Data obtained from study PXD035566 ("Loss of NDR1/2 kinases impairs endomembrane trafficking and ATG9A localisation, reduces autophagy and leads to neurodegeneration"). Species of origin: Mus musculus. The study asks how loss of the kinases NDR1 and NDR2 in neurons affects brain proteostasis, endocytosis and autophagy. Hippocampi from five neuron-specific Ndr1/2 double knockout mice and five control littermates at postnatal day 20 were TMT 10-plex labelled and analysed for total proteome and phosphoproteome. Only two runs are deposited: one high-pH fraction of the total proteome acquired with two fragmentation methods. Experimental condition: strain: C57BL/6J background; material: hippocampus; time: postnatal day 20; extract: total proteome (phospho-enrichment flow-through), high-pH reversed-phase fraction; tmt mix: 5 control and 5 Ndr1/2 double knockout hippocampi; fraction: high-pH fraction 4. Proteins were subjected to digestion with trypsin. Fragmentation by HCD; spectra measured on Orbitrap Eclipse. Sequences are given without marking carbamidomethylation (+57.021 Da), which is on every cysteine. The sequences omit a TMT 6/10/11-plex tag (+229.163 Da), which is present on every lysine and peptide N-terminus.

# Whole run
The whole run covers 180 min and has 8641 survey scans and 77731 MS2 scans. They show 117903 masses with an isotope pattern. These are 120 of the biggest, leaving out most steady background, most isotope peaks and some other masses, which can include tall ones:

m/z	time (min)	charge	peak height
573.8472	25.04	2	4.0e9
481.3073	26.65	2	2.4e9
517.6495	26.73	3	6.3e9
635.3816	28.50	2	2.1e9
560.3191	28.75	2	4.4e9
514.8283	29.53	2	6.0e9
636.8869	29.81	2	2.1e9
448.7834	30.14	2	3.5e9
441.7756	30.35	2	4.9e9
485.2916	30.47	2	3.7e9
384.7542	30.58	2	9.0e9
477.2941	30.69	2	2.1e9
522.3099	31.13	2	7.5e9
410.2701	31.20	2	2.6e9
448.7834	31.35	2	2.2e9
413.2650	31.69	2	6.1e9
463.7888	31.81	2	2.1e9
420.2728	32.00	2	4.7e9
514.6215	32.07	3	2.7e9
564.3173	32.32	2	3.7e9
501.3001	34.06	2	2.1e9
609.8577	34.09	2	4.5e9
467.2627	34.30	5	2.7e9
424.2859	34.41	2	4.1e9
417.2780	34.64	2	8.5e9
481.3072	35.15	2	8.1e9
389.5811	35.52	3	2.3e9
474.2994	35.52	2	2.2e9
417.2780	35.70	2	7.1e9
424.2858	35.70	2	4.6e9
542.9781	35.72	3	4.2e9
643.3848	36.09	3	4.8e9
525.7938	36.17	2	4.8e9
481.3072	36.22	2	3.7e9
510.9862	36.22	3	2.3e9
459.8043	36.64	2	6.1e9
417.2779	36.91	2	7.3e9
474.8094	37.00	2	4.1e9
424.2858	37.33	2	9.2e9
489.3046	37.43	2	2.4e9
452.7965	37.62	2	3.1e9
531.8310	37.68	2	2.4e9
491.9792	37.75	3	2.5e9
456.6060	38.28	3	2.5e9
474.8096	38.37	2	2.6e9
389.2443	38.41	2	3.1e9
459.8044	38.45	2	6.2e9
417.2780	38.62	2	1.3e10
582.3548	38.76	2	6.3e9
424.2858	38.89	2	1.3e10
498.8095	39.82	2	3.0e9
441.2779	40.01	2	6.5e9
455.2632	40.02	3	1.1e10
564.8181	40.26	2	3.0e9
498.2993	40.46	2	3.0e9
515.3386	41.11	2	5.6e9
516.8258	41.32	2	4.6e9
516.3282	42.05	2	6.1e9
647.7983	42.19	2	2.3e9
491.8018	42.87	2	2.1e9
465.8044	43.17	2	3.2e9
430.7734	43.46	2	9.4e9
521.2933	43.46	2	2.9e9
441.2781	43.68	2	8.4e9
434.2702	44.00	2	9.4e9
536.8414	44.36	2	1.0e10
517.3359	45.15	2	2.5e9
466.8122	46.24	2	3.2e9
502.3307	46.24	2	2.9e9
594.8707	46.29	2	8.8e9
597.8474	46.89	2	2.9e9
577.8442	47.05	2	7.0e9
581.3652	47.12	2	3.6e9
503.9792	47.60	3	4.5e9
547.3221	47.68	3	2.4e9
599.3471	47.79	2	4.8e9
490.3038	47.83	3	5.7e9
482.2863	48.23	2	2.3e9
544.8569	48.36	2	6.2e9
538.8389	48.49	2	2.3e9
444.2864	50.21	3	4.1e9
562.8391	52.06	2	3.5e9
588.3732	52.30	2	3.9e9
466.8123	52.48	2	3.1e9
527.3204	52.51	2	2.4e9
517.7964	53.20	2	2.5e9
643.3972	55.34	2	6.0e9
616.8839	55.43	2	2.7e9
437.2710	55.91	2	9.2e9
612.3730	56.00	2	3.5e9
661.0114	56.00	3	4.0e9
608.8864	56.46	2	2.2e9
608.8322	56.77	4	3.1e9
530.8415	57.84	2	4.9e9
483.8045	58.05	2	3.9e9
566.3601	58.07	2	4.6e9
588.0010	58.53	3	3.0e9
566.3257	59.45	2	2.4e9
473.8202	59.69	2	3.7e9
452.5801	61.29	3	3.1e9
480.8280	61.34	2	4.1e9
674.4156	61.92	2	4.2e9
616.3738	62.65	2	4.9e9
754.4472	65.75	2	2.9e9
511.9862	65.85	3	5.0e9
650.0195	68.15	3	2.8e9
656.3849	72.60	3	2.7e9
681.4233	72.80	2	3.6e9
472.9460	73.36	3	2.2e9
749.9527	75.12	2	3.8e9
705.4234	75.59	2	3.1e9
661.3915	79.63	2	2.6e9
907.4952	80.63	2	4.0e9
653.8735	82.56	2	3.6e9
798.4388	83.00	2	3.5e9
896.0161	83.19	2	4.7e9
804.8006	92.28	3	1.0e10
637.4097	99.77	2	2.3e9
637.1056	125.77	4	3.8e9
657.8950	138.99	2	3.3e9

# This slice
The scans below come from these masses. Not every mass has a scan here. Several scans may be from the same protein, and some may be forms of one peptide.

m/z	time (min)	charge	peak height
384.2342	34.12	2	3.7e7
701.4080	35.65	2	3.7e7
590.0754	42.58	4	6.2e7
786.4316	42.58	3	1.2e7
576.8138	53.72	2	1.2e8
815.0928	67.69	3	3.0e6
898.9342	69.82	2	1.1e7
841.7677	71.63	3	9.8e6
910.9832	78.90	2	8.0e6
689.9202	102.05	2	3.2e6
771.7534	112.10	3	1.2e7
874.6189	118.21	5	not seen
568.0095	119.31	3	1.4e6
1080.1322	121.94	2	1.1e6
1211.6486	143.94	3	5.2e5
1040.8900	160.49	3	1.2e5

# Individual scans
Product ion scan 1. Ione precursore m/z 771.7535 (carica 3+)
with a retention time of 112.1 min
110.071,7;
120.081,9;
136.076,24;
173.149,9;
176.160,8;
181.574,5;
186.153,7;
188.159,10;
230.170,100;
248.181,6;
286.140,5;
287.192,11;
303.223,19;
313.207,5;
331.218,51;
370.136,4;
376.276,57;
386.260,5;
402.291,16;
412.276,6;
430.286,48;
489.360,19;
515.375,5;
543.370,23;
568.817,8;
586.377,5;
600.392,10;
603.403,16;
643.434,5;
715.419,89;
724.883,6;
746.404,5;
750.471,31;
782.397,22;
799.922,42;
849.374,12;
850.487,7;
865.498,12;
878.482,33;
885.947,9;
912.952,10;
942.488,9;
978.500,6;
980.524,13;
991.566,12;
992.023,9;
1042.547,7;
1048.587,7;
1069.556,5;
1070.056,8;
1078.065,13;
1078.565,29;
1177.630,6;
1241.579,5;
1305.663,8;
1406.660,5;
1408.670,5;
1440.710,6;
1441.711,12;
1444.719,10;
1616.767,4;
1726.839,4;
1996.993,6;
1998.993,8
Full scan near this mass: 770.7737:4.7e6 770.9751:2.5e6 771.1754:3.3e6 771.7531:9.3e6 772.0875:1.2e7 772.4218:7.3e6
Fragment ions:
376.28 → y1 +K
489.36 → y2 +I
603.40 → y3 +N
750.47 → y4 +F
865.50 → y5 +D
980.52 → y6 +D
568.82 → y7++ +R
799.92 → y11++
885.95 → y13++ +GD
942.49 → y14++ +I
992.02 → y15++ +V
331.22 → b1 +T
430.29 → b2 +V
543.37 → b3 +I
600.39 → b4 +G
715.42 → b5 +D
878.48 → b6 +Y
991.57 → b7 +L
1048.59 → b8 +G
1177.63 → b9 +E
724.88 → b11++ +RD
782.40 → b12++ +D
912.95 → b14++ +FN
586.38 → y3-NH3
1305.66 → y9-NH3
412.28 → b2-H2O
303.22 → a1
402.29 → a2
515.38 → a3
850.49 → a6
286.14 → internal IGD
120.08 → immonium F
136.08 → immonium Y
230.17 → intact tag
Peptide: TVIGDYLGERDDFNIK [0.99]
Protein: Cytohesin-3 (Cyth3, O08967)

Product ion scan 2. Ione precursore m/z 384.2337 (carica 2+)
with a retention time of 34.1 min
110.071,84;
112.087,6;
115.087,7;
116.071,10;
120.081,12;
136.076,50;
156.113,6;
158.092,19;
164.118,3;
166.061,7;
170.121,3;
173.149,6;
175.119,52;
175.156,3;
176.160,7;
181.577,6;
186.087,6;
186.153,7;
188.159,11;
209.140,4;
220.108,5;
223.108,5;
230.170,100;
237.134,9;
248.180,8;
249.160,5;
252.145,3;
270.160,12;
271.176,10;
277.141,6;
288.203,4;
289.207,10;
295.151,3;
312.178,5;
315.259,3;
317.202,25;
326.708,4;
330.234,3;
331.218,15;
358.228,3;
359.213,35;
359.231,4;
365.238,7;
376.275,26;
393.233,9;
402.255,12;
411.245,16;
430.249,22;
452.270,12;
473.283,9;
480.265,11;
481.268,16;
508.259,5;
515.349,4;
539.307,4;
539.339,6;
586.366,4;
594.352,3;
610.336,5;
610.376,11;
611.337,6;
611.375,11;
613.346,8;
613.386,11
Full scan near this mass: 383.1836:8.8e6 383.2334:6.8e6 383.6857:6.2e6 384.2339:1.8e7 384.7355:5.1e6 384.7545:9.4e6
Fragment ions: nothing assigned
Peptide: unidentified

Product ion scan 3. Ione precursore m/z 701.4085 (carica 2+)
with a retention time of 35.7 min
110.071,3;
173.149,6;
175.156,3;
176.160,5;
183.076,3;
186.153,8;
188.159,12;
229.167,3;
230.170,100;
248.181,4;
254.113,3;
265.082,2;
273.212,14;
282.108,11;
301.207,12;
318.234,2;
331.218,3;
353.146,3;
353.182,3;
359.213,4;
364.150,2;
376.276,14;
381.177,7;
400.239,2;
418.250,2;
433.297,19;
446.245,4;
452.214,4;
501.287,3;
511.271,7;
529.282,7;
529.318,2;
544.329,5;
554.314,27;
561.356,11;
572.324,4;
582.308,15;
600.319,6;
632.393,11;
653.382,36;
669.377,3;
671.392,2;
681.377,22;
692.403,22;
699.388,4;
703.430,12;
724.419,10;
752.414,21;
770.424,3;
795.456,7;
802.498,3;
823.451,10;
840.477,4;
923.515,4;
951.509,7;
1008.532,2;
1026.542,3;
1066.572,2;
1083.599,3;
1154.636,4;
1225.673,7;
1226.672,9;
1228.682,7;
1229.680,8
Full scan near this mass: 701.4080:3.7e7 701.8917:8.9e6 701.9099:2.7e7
Fragment ions: nothing assigned
Peptide: no reliable match

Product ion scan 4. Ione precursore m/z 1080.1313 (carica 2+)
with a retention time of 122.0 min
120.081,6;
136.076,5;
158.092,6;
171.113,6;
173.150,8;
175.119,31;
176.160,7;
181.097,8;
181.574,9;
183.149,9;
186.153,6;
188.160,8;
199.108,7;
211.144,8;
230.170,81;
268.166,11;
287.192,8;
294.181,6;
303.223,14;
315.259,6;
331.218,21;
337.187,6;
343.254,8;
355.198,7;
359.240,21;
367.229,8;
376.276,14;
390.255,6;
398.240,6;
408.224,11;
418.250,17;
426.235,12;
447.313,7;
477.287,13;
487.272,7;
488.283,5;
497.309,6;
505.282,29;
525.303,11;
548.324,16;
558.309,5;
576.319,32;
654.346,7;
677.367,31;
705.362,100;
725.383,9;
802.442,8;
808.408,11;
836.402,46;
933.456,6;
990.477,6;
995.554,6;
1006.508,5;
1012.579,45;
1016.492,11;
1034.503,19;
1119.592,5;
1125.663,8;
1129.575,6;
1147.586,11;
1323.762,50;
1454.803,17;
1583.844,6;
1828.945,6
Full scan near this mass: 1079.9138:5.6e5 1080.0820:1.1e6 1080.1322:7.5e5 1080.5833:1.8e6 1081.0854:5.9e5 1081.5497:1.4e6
Fragment ions:
376.28 → y1 +K
343.25 → b1 +I
1012.58 → b8
488.28 → y2-NH3
315.26 → a1
230.17 → intact tag
Peptide: ILESSPGVTEVSIIEK [0.60] or something else [0.40]
Protein: Tubulin polyglutamylase complex subunit 2 (Tpgs2, Q66JT5), if the peptide is right
Likely also present: TSSAEMPTIPLGSAVEAIR (2+, m/z 1080.08): y1 175.12, y3 359.24, b2 418.25, b3 505.28, b4 576.32, b5 705.36, y8 802.44, b6 836.40, b7 933.46, b8 1034.50, y11 1125.66, b9 1147.59, y13 1323.76, y14 1454.80, y15 1583.84, y18 1828.95

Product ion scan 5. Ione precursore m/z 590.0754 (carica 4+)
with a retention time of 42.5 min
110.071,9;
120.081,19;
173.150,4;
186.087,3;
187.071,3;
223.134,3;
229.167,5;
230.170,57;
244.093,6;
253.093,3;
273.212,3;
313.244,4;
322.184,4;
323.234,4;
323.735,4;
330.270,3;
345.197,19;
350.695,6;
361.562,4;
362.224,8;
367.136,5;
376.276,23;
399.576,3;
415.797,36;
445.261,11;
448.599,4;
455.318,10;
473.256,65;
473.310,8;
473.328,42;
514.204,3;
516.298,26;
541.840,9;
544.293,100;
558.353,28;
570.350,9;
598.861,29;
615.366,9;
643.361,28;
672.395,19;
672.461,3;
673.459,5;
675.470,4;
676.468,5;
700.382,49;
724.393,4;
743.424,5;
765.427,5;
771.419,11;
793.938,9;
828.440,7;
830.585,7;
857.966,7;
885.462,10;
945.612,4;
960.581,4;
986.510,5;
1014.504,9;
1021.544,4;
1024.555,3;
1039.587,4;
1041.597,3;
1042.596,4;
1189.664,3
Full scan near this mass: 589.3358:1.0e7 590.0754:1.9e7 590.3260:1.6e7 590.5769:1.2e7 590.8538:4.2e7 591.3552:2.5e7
Fragment ions:
376.28 → y1 +K
473.33 → y2 +P
830.59 → y3 +K
415.80 → y3++
945.61 → y4 +D
473.31 → y4++
541.84 → y5++ +H
361.56 → y5+++
570.35 → y6++ +G
598.86 → y7++ +G
399.58 → y7+++
672.40 → y8++ +F
448.60 → y8+++
765.43 → y10++ +GE
793.94 → y11++ +G
857.97 → y13++ +GA
345.20 → b1 +D
473.26 → b2 +Q
544.29 → b3 +A
643.36 → b4 +V
700.38 → b5 +G
771.42 → b6 +A
828.44 → b7 +G
885.46 → b8 +G
1014.50 → b9 +E
455.32 → y2-H2O
445.26 → a2
516.30 → a3
615.37 → a4
743.42 → a6
986.51 → a9
186.09 → internal GAG
187.07 → internal GE
244.09 → internal GGE
253.09 → internal HD
367.14 → internal GGHD
110.07 → immonium H
120.08 → immonium F
230.17 → intact tag
Peptide: DQAVGAGGEFGGHDKPK [0.99]
Protein: Vesicular inhibitory amino acid transporter (Slc32a1, O35633)

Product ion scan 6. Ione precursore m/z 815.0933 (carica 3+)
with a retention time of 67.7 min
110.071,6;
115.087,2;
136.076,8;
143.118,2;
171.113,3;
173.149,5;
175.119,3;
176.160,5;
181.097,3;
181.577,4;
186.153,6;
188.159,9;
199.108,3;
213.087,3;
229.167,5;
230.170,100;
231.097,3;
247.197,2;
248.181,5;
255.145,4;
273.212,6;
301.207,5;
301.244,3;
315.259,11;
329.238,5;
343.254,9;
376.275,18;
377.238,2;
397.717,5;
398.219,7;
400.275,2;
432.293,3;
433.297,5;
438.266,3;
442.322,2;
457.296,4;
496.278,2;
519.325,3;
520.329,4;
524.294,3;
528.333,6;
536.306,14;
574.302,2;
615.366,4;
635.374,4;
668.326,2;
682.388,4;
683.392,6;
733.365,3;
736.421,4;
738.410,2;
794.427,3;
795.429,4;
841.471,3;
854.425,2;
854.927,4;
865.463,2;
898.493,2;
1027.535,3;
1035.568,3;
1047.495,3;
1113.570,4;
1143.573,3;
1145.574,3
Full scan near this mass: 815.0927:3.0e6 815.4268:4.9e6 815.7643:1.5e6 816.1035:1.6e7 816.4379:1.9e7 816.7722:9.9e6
Fragment ions:
376.28 → y1 +K
536.31 → y2 +C
635.37 → y3 +V
736.42 → y4 +T
865.46 → y5 +E
1035.57 → y7 +GL
343.25 → b1 +I
400.28 → b2 +G
457.30 → b3 +G
528.33 → b4 +A
615.37 → b5 +S
733.37 → b13++
854.43 → b15++ +LE
841.47 → b7-NH3
898.49 → b8-NH3
1027.54 → b9-NH3
315.26 → a1
136.08 → immonium Y
230.17 → intact tag
854.93 → b15++ iso1
Peptide: IGGASSRGENSYGLETVCK [0.99]
Protein: Phosphatidylinositol-3,5-bisphosphate 3-phosphatase MTMR2 (Mtmr2, Q9Z2D1)

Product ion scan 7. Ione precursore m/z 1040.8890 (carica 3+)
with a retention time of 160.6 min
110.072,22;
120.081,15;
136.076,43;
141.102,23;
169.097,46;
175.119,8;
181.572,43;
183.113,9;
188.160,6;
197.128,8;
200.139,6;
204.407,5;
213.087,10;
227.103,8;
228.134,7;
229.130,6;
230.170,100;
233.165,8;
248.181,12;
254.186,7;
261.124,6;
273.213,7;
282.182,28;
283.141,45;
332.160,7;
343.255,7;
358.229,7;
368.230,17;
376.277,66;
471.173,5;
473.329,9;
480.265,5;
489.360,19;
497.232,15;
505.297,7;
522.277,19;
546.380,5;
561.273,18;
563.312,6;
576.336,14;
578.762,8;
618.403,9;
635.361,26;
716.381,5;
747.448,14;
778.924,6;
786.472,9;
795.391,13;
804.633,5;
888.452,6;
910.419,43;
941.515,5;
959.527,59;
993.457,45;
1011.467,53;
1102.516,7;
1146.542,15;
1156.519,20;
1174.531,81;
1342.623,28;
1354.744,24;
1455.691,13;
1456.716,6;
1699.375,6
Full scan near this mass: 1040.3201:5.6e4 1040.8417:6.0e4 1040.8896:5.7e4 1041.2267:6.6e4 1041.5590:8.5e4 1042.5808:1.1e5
Fragment ions:
376.28 → y1 +K
489.36 → y2 +L
618.40 → y3 +E
747.45 → y4 +E
959.53 → y6 +PD
480.27 → y6++
1354.74 → y10
522.28 → b2 +YE
635.36 → b3 +L
795.39 → b4 +C
910.42 → b5 +D
1011.47 → b6 +T
1174.53 → b7 +Y
1342.62 → b9 +PA
941.52 → y6-H2O
993.46 → b6-H2O
1156.52 → b7-H2O
1146.54 → a7
141.10 → internal PA-CO
169.10 → internal PA
197.13 → internal VP
200.14 → internal NI-CO
213.09 → internal PD
228.13 → internal NI
261.12 → internal YP
282.18 → internal PAL
283.14 → internal PAN
332.16 → internal YPA
471.17 → internal PDEE
136.08 → immonium Y
230.17 → intact tag
Peptide: YELCDTYPALLVVPANIPDEELK [0.99]
Protein: Phosphatidylinositol-3,5-bisphosphate 3-phosphatase MTMR2 (Mtmr2, Q9Z2D1)

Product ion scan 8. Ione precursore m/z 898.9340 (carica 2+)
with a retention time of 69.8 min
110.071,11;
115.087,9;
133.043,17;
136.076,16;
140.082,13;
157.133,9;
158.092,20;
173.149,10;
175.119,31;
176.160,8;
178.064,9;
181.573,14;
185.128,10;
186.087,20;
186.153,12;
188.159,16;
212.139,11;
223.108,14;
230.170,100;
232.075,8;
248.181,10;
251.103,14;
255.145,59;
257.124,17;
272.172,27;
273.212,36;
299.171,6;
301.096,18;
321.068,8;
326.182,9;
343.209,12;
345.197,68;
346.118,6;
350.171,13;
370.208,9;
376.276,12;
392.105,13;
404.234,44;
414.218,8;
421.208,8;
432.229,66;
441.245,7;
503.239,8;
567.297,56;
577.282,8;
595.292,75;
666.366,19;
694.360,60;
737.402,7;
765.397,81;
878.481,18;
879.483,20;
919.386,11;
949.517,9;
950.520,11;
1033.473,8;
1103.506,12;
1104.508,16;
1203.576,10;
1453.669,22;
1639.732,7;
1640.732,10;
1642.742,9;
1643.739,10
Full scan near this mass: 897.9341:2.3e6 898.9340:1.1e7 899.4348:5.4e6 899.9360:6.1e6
Fragment ions:
175.12 → y1 +R
272.17 → y2 +P
343.21 → y3 +A
503.24 → y4 +C
919.39 → y8
1103.51 → y10 +AI
345.20 → b1 +D
432.23 → b2 +S
595.29 → b3 +Y
694.36 → b4 +V
765.40 → b5 +A
878.48 → b6 +I
949.52 → b7 +A
158.09 → y1-NH3
255.15 → y2-NH3
326.18 → y3-NH3
414.22 → b2-H2O
577.28 → b3-H2O
404.23 → a2
567.30 → a3
666.37 → a4
737.40 → a5
157.13 → internal AI-CO
185.13 → internal AI
186.09 → internal AN
223.11 → internal SY-CO
232.08 → internal AC
251.10 → internal SY
257.12 → internal ANA
299.17 → internal IAN
321.07 → internal CC
346.12 → internal NAC
350.17 → internal SYV
370.21 → internal AIAN
392.11 → internal ACC
421.21 → internal SYVA
133.04 → immonium C(cam)
136.08 → immonium Y
230.17 → intact tag
879.48 → b6 iso1
1104.51 → y10 iso1
Peptide: DSYVAIANACCAPR [0.99]
Protein: Vesicular inhibitory amino acid transporter (Slc32a1, O35633)

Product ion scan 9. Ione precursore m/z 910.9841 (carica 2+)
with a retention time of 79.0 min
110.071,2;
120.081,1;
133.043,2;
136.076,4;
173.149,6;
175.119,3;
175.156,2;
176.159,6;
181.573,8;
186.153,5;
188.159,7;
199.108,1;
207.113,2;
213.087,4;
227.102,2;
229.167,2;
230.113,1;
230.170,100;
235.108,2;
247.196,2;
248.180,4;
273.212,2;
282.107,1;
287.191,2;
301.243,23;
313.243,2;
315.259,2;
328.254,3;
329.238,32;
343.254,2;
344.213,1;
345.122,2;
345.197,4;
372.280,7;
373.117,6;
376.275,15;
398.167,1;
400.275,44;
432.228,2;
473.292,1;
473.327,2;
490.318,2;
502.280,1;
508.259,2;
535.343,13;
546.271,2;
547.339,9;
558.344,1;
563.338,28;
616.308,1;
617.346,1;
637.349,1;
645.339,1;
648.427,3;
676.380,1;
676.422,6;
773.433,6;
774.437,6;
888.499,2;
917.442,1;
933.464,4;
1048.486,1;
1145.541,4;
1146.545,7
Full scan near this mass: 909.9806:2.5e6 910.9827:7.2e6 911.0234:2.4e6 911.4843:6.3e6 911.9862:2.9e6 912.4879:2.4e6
Fragment ions:
376.28 → y1 +K
490.32 → y2 +N
547.34 → y3 +G
676.38 → y4 +E
773.43 → y5 +P
933.46 → y6 +C
1048.49 → y7 +D
1145.54 → y8 +P
329.24 → b1 +V
400.28 → b2 +A
563.34 → b3 +Y
676.42 → b4 +L
888.50 → b6 +PD
473.29 → y2-NH3
301.24 → a1
372.28 → a2
535.34 → a3
648.43 → a4
199.11 → internal PE-CO
207.11 → internal AY-CO
213.09 → internal PD
227.10 → internal PE
235.11 → internal AY
373.12 → internal PDC
398.17 → internal PEGN
133.04 → immonium C(cam)
136.08 → immonium Y
230.17 → intact tag
774.44 → y5 iso1
Peptide: VAYLPDCPEGNK [0.99]
Protein: Probable E3 ubiquitin-protein ligase DTX3 (Dtx3, Q80V91)

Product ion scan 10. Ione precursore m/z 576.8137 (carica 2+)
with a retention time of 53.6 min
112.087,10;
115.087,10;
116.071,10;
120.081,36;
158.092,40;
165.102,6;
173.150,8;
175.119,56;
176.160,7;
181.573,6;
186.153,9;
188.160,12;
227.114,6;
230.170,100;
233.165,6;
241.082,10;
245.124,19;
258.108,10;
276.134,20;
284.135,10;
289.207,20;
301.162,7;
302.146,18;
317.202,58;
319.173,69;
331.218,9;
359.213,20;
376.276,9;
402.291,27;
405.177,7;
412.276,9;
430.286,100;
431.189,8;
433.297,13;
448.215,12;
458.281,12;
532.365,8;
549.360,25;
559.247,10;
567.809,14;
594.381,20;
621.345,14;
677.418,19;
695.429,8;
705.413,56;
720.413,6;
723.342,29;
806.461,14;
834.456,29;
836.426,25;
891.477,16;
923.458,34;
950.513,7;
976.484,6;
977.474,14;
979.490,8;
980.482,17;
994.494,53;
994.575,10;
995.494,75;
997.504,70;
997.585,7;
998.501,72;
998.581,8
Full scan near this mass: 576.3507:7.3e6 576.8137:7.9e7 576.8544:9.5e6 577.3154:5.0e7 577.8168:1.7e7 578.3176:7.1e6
Fragment ions:
175.12 → y1 +R
319.17 → y3 +GS
448.22 → y4 +E
723.34 → y6 +FQ
836.43 → y7 +L
317.20 → b1 +S
430.29 → b2 +L
705.41 → b4 +FQ
834.46 → b5 +E
891.48 → b6 +G
158.09 → y1-NH3
245.12 → y2-NH3
301.16 → y3-H2O
302.15 → y3-NH3
431.19 → y4-NH3
559.25 → y5-NH3
412.28 → b2-H2O
289.21 → a1
402.29 → a2
549.36 → a3
677.42 → a4
806.46 → a5
567.81 → precursor-H2O++
258.11 → internal QE
276.13 → internal FQ
405.18 → internal FQE
112.09 → immonium R-NH3
120.08 → immonium F
230.17 → intact tag
Peptide: SLFQEGSR [0.99]
Protein: Vesicular inhibitory amino acid transporter (Slc32a1, O35633)

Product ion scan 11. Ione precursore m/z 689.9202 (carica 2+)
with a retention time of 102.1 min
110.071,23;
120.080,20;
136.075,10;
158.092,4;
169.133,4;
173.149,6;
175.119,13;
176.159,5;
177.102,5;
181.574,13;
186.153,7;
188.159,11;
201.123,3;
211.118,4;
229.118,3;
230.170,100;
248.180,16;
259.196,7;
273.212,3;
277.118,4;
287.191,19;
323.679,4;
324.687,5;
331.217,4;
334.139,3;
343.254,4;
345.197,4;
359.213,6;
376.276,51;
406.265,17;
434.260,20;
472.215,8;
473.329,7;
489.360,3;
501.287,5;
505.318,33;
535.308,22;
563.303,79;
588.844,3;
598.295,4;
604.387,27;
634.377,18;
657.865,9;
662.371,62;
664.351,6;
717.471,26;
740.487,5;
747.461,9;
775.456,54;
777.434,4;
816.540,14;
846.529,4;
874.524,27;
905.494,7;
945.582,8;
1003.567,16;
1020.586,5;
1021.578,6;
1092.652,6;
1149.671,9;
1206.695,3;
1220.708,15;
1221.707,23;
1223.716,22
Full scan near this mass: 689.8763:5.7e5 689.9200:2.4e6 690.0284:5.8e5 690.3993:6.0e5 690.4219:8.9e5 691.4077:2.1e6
Fragment ions:
376.28 → y1 +K
505.32 → y2 +E
604.39 → y3 +V
717.47 → y4 +L
816.54 → y5 +V
945.58 → y6 +E
1092.65 → y7 +F
287.19 → b1 +G
434.26 → b2 +F
563.30 → b3 +E
662.37 → b4 +V
775.46 → b5 +L
874.52 → b6 +V
1003.57 → b7 +E
259.20 → a1
406.27 → a2
535.31 → a3
634.38 → a4
747.46 → a5
846.53 → a6
201.12 → internal EV-CO
229.12 → internal EV
277.12 → internal FE
120.08 → immonium F
230.17 → intact tag
Peptide: GFEVLVEK [0.99]
Protein: Phosphatidylinositol-3,5-bisphosphate 3-phosphatase MTMR2 (Mtmr2, Q9Z2D1)

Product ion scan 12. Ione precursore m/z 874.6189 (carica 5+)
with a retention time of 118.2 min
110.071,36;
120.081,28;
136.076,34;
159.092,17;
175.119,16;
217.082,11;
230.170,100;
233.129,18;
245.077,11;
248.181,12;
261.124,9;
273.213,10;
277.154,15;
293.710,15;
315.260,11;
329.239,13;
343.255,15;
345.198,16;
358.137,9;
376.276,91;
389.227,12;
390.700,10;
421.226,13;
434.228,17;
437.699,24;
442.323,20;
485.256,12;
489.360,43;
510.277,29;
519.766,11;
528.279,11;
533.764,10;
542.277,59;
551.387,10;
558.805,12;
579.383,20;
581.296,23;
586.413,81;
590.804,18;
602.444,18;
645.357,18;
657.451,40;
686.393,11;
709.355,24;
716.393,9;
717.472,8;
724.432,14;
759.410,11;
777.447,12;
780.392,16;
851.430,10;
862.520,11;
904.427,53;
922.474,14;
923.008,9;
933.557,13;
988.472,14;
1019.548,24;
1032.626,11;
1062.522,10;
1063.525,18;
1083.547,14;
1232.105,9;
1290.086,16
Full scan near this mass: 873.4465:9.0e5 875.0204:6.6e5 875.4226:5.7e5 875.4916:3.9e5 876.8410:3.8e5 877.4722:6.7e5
Fragment ions:
376.28 → y1 +K
489.36 → y2 +L
602.44 → y3 +I
717.47 → y4 +D
434.23 → b2 +M[Oxidation]G
581.30 → b3 +F
709.36 → b4 +Q
780.39 → b5 +A
851.43 → b6 +A
645.36 → b4-CH4SO
716.39 → b5-CH4SO
110.07 → immonium H
120.08 → immonium F
230.17 → intact tag
Peptide: M[Oxidation]GFQAATDEEAVGFAHCDDLDFEHRQGLQMDILK [0.90]
Protein: Vesicular inhibitory amino acid transporter (Slc32a1, O35633)

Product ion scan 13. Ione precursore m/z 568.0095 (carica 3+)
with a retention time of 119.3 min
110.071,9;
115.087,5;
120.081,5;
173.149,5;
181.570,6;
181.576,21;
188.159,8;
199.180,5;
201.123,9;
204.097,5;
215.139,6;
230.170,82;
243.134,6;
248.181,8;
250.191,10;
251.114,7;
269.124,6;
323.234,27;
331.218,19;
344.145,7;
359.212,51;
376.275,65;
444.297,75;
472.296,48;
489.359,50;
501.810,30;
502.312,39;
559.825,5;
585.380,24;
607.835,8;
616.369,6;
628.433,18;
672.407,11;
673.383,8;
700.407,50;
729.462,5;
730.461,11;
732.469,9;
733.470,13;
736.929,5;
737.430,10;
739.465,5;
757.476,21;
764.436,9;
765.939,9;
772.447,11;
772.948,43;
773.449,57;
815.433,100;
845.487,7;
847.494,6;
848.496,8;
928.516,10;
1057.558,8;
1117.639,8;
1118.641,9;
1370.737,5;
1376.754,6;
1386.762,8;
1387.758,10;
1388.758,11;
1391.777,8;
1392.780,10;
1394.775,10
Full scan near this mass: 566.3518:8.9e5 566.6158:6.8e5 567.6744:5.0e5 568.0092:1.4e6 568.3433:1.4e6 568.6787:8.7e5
Fragment ions:
376.28 → y1 +K
489.36 → y2 +L
323.23 → y3++ +R
444.30 → y5++ +IE
501.81 → y6++ +D
1117.64 → y7 +D
672.41 → y9++ +LI
359.21 → b1 +E
472.30 → b2 +L
585.38 → b3 +I
700.41 → b4 +D
815.43 → b5 +D
928.52 → b6 +I
1057.56 → b7 +E
628.43 → y3-NH3
757.48 → y4-NH3
331.22 → a1
215.14 → internal IE-CO
243.13 → internal IE
344.15 → internal IDD
230.17 → intact tag
1118.64 → y7 iso1
Peptide: ELIDDIERLK [0.99]
Protein: Cytohesin-3 (Cyth3, O08967)

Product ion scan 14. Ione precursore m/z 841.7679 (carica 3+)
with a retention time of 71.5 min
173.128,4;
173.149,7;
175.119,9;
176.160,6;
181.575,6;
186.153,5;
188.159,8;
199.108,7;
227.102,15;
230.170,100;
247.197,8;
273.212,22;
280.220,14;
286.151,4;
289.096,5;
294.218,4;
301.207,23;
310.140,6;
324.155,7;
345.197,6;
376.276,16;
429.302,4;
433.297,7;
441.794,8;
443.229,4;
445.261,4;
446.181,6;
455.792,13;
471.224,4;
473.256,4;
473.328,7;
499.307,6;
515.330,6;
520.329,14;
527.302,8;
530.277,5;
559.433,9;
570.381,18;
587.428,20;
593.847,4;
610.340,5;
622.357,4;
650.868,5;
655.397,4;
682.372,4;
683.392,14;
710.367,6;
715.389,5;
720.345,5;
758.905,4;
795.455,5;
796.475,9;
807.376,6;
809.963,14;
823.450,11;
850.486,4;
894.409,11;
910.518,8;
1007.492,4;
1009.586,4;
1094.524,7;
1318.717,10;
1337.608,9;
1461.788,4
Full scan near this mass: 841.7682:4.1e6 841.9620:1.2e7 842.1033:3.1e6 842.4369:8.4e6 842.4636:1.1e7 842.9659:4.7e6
Fragment ions:
175.12 → y1 +R
720.35 → y6
807.38 → y7 +S
894.41 → y8 +S
1007.49 → y9 +L
1094.52 → y10 +S
1337.61 → y13 +GGE
587.43 → b1 +K
294.22 → b1++
455.79 → b4++ +PPE
593.85 → b6++ +FE
622.36 → b7++ +G
650.87 → b8++ +G
715.39 → b9++ +E
758.91 → b10++ +S
286.15 → y2-NH3
446.18 → y3-NH3
559.43 → a1
324.16 → internal PPE
471.22 → internal PPEF
230.17 → intact tag
Peptide: KPPEFEGGESLSSGSLCQR [0.99]
Protein: Serine/threonine-protein kinase MARK1 (Mark1, Q8VHJ5)

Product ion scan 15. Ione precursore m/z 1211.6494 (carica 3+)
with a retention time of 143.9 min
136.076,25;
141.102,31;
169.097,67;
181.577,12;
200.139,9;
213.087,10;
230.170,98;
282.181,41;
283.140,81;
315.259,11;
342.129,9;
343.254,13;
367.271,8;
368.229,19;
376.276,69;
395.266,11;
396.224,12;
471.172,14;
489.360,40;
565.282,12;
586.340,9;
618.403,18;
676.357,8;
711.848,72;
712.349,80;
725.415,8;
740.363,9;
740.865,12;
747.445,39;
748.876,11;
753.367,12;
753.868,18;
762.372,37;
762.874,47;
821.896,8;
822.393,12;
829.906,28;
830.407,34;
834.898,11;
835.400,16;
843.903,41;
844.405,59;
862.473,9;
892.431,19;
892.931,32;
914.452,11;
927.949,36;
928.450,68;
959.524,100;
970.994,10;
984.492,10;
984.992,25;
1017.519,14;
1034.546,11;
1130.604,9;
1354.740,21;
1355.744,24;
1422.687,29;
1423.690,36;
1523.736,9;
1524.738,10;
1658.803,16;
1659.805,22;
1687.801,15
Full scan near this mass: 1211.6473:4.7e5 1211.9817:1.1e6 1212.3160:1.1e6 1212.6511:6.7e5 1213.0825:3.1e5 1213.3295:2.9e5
Compared with scan 7, the neutral mass is about 512.28 Da heavier. Shared peaks include that scan's y1, y2, y3, y4, y6 and y10. Shifted by that mass: scan 7's b2 to 1034.55 (b6 here), b5 to 1422.69 (b9 here), b6 to 1523.74 (b10 here).
Fragment ions:
376.28 → y1 +K
489.36 → y2 +L
618.40 → y3 +E
747.45 → y4 +E
862.47 → y5 +D
959.52 → y6 +P
1354.74 → y10
343.25 → b1 +I
586.34 → b3 +NE
1034.55 → b6 +RYE
1422.69 → b9 +LCD
711.85 → b9++
1523.74 → b10 +T
762.37 → b10++
843.90 → b11++ +Y
892.43 → b12++ +P
927.95 → b13++ +A
984.49 → b14++ +L
725.42 → b4-NH3
1017.52 → b6-NH3
1130.60 → b7-NH3
753.37 → b10-H2O++
834.90 → b11-H2O++
315.26 → a1
141.10 → internal PA-CO
169.10 → internal PA
213.09 → internal PD
282.18 → internal PAL
283.14 → internal PAN
342.13 → internal PDE
395.27 → internal PALL
396.22 → internal PANI
471.17 → internal PDEE
136.08 → immonium Y
230.17 → intact tag
712.35 → b9++ iso1
753.87 → b10-H2O++ iso1
762.87 → b10++ iso1
835.40 → b11-H2O++ iso1
844.41 → b11++ iso1
892.93 → b12++ iso1
928.45 → b13++ iso1
1355.74 → y10 iso1
1423.69 → b9 iso1
1524.74 → b10 iso1
Peptide: INERYELCDTYPALLVVPANIPDEELK [0.99]
Protein: Phosphatidylinositol-3,5-bisphosphate 3-phosphatase MTMR2 (Mtmr2, Q9Z2D1)

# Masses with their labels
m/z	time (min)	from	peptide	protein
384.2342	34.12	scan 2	unknown	-
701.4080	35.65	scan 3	unknown	-
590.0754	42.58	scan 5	DQAVGAGGEFGGHDKPK	Slc32a1
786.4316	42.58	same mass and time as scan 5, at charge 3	DQAVGAGGEFGGHDKPK	Slc32a1
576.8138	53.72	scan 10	SLFQEGSR	Slc32a1
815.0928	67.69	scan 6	IGGASSRGENSYGLETVCK	Mtmr2
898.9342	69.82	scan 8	DSYVAIANACCAPR	Slc32a1
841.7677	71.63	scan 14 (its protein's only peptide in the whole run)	KPPEFEGGESLSSGSLCQR	Mark1 (rests on one peptide)
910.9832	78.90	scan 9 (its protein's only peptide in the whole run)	VAYLPDCPEGNK	Dtx3 (rests on one peptide)
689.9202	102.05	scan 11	GFEVLVEK	Mtmr2
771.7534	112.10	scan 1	TVIGDYLGERDDFNIK	Cyth3
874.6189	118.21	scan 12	M[Oxidation]GFQAATDEEAVGFAHCDDLDFEHRQGLQMDILK	Slc32a1
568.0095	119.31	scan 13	ELIDDIERLK	Cyth3
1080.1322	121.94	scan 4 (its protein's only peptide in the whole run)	ILESSPGVTEVSIIEK (uncertain)	Tpgs2, if the peptide is right (rests on one peptide)
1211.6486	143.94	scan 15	INERYELCDTYPALLVVPANIPDEELK	Mtmr2
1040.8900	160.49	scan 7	YELCDTYPALLVVPANIPDEELK	Mtmr2

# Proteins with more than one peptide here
- Scans 1 and 13: 2 peptides of Cytohesin-3 (Cyth3, O08967). These scans cover residues 33-42 and 114-129 of its 399 residues.
- Scans 5, 8, 10 and 12: 4 peptides of Vesicular inhibitory amino acid transporter (Slc32a1, O35633). These scans cover residues 31-64, 99-115, 184-197 and 408-415 of its 525 residues.
- Scans 6, 7, 11 and 15: 4 peptides of Phosphatidylinositol-3,5-bisphosphate 3-phosphatase MTMR2 (Mtmr2, Q9Z2D1). These scans cover residues 138-156, 230-256 and 444-451 of its 643 residues.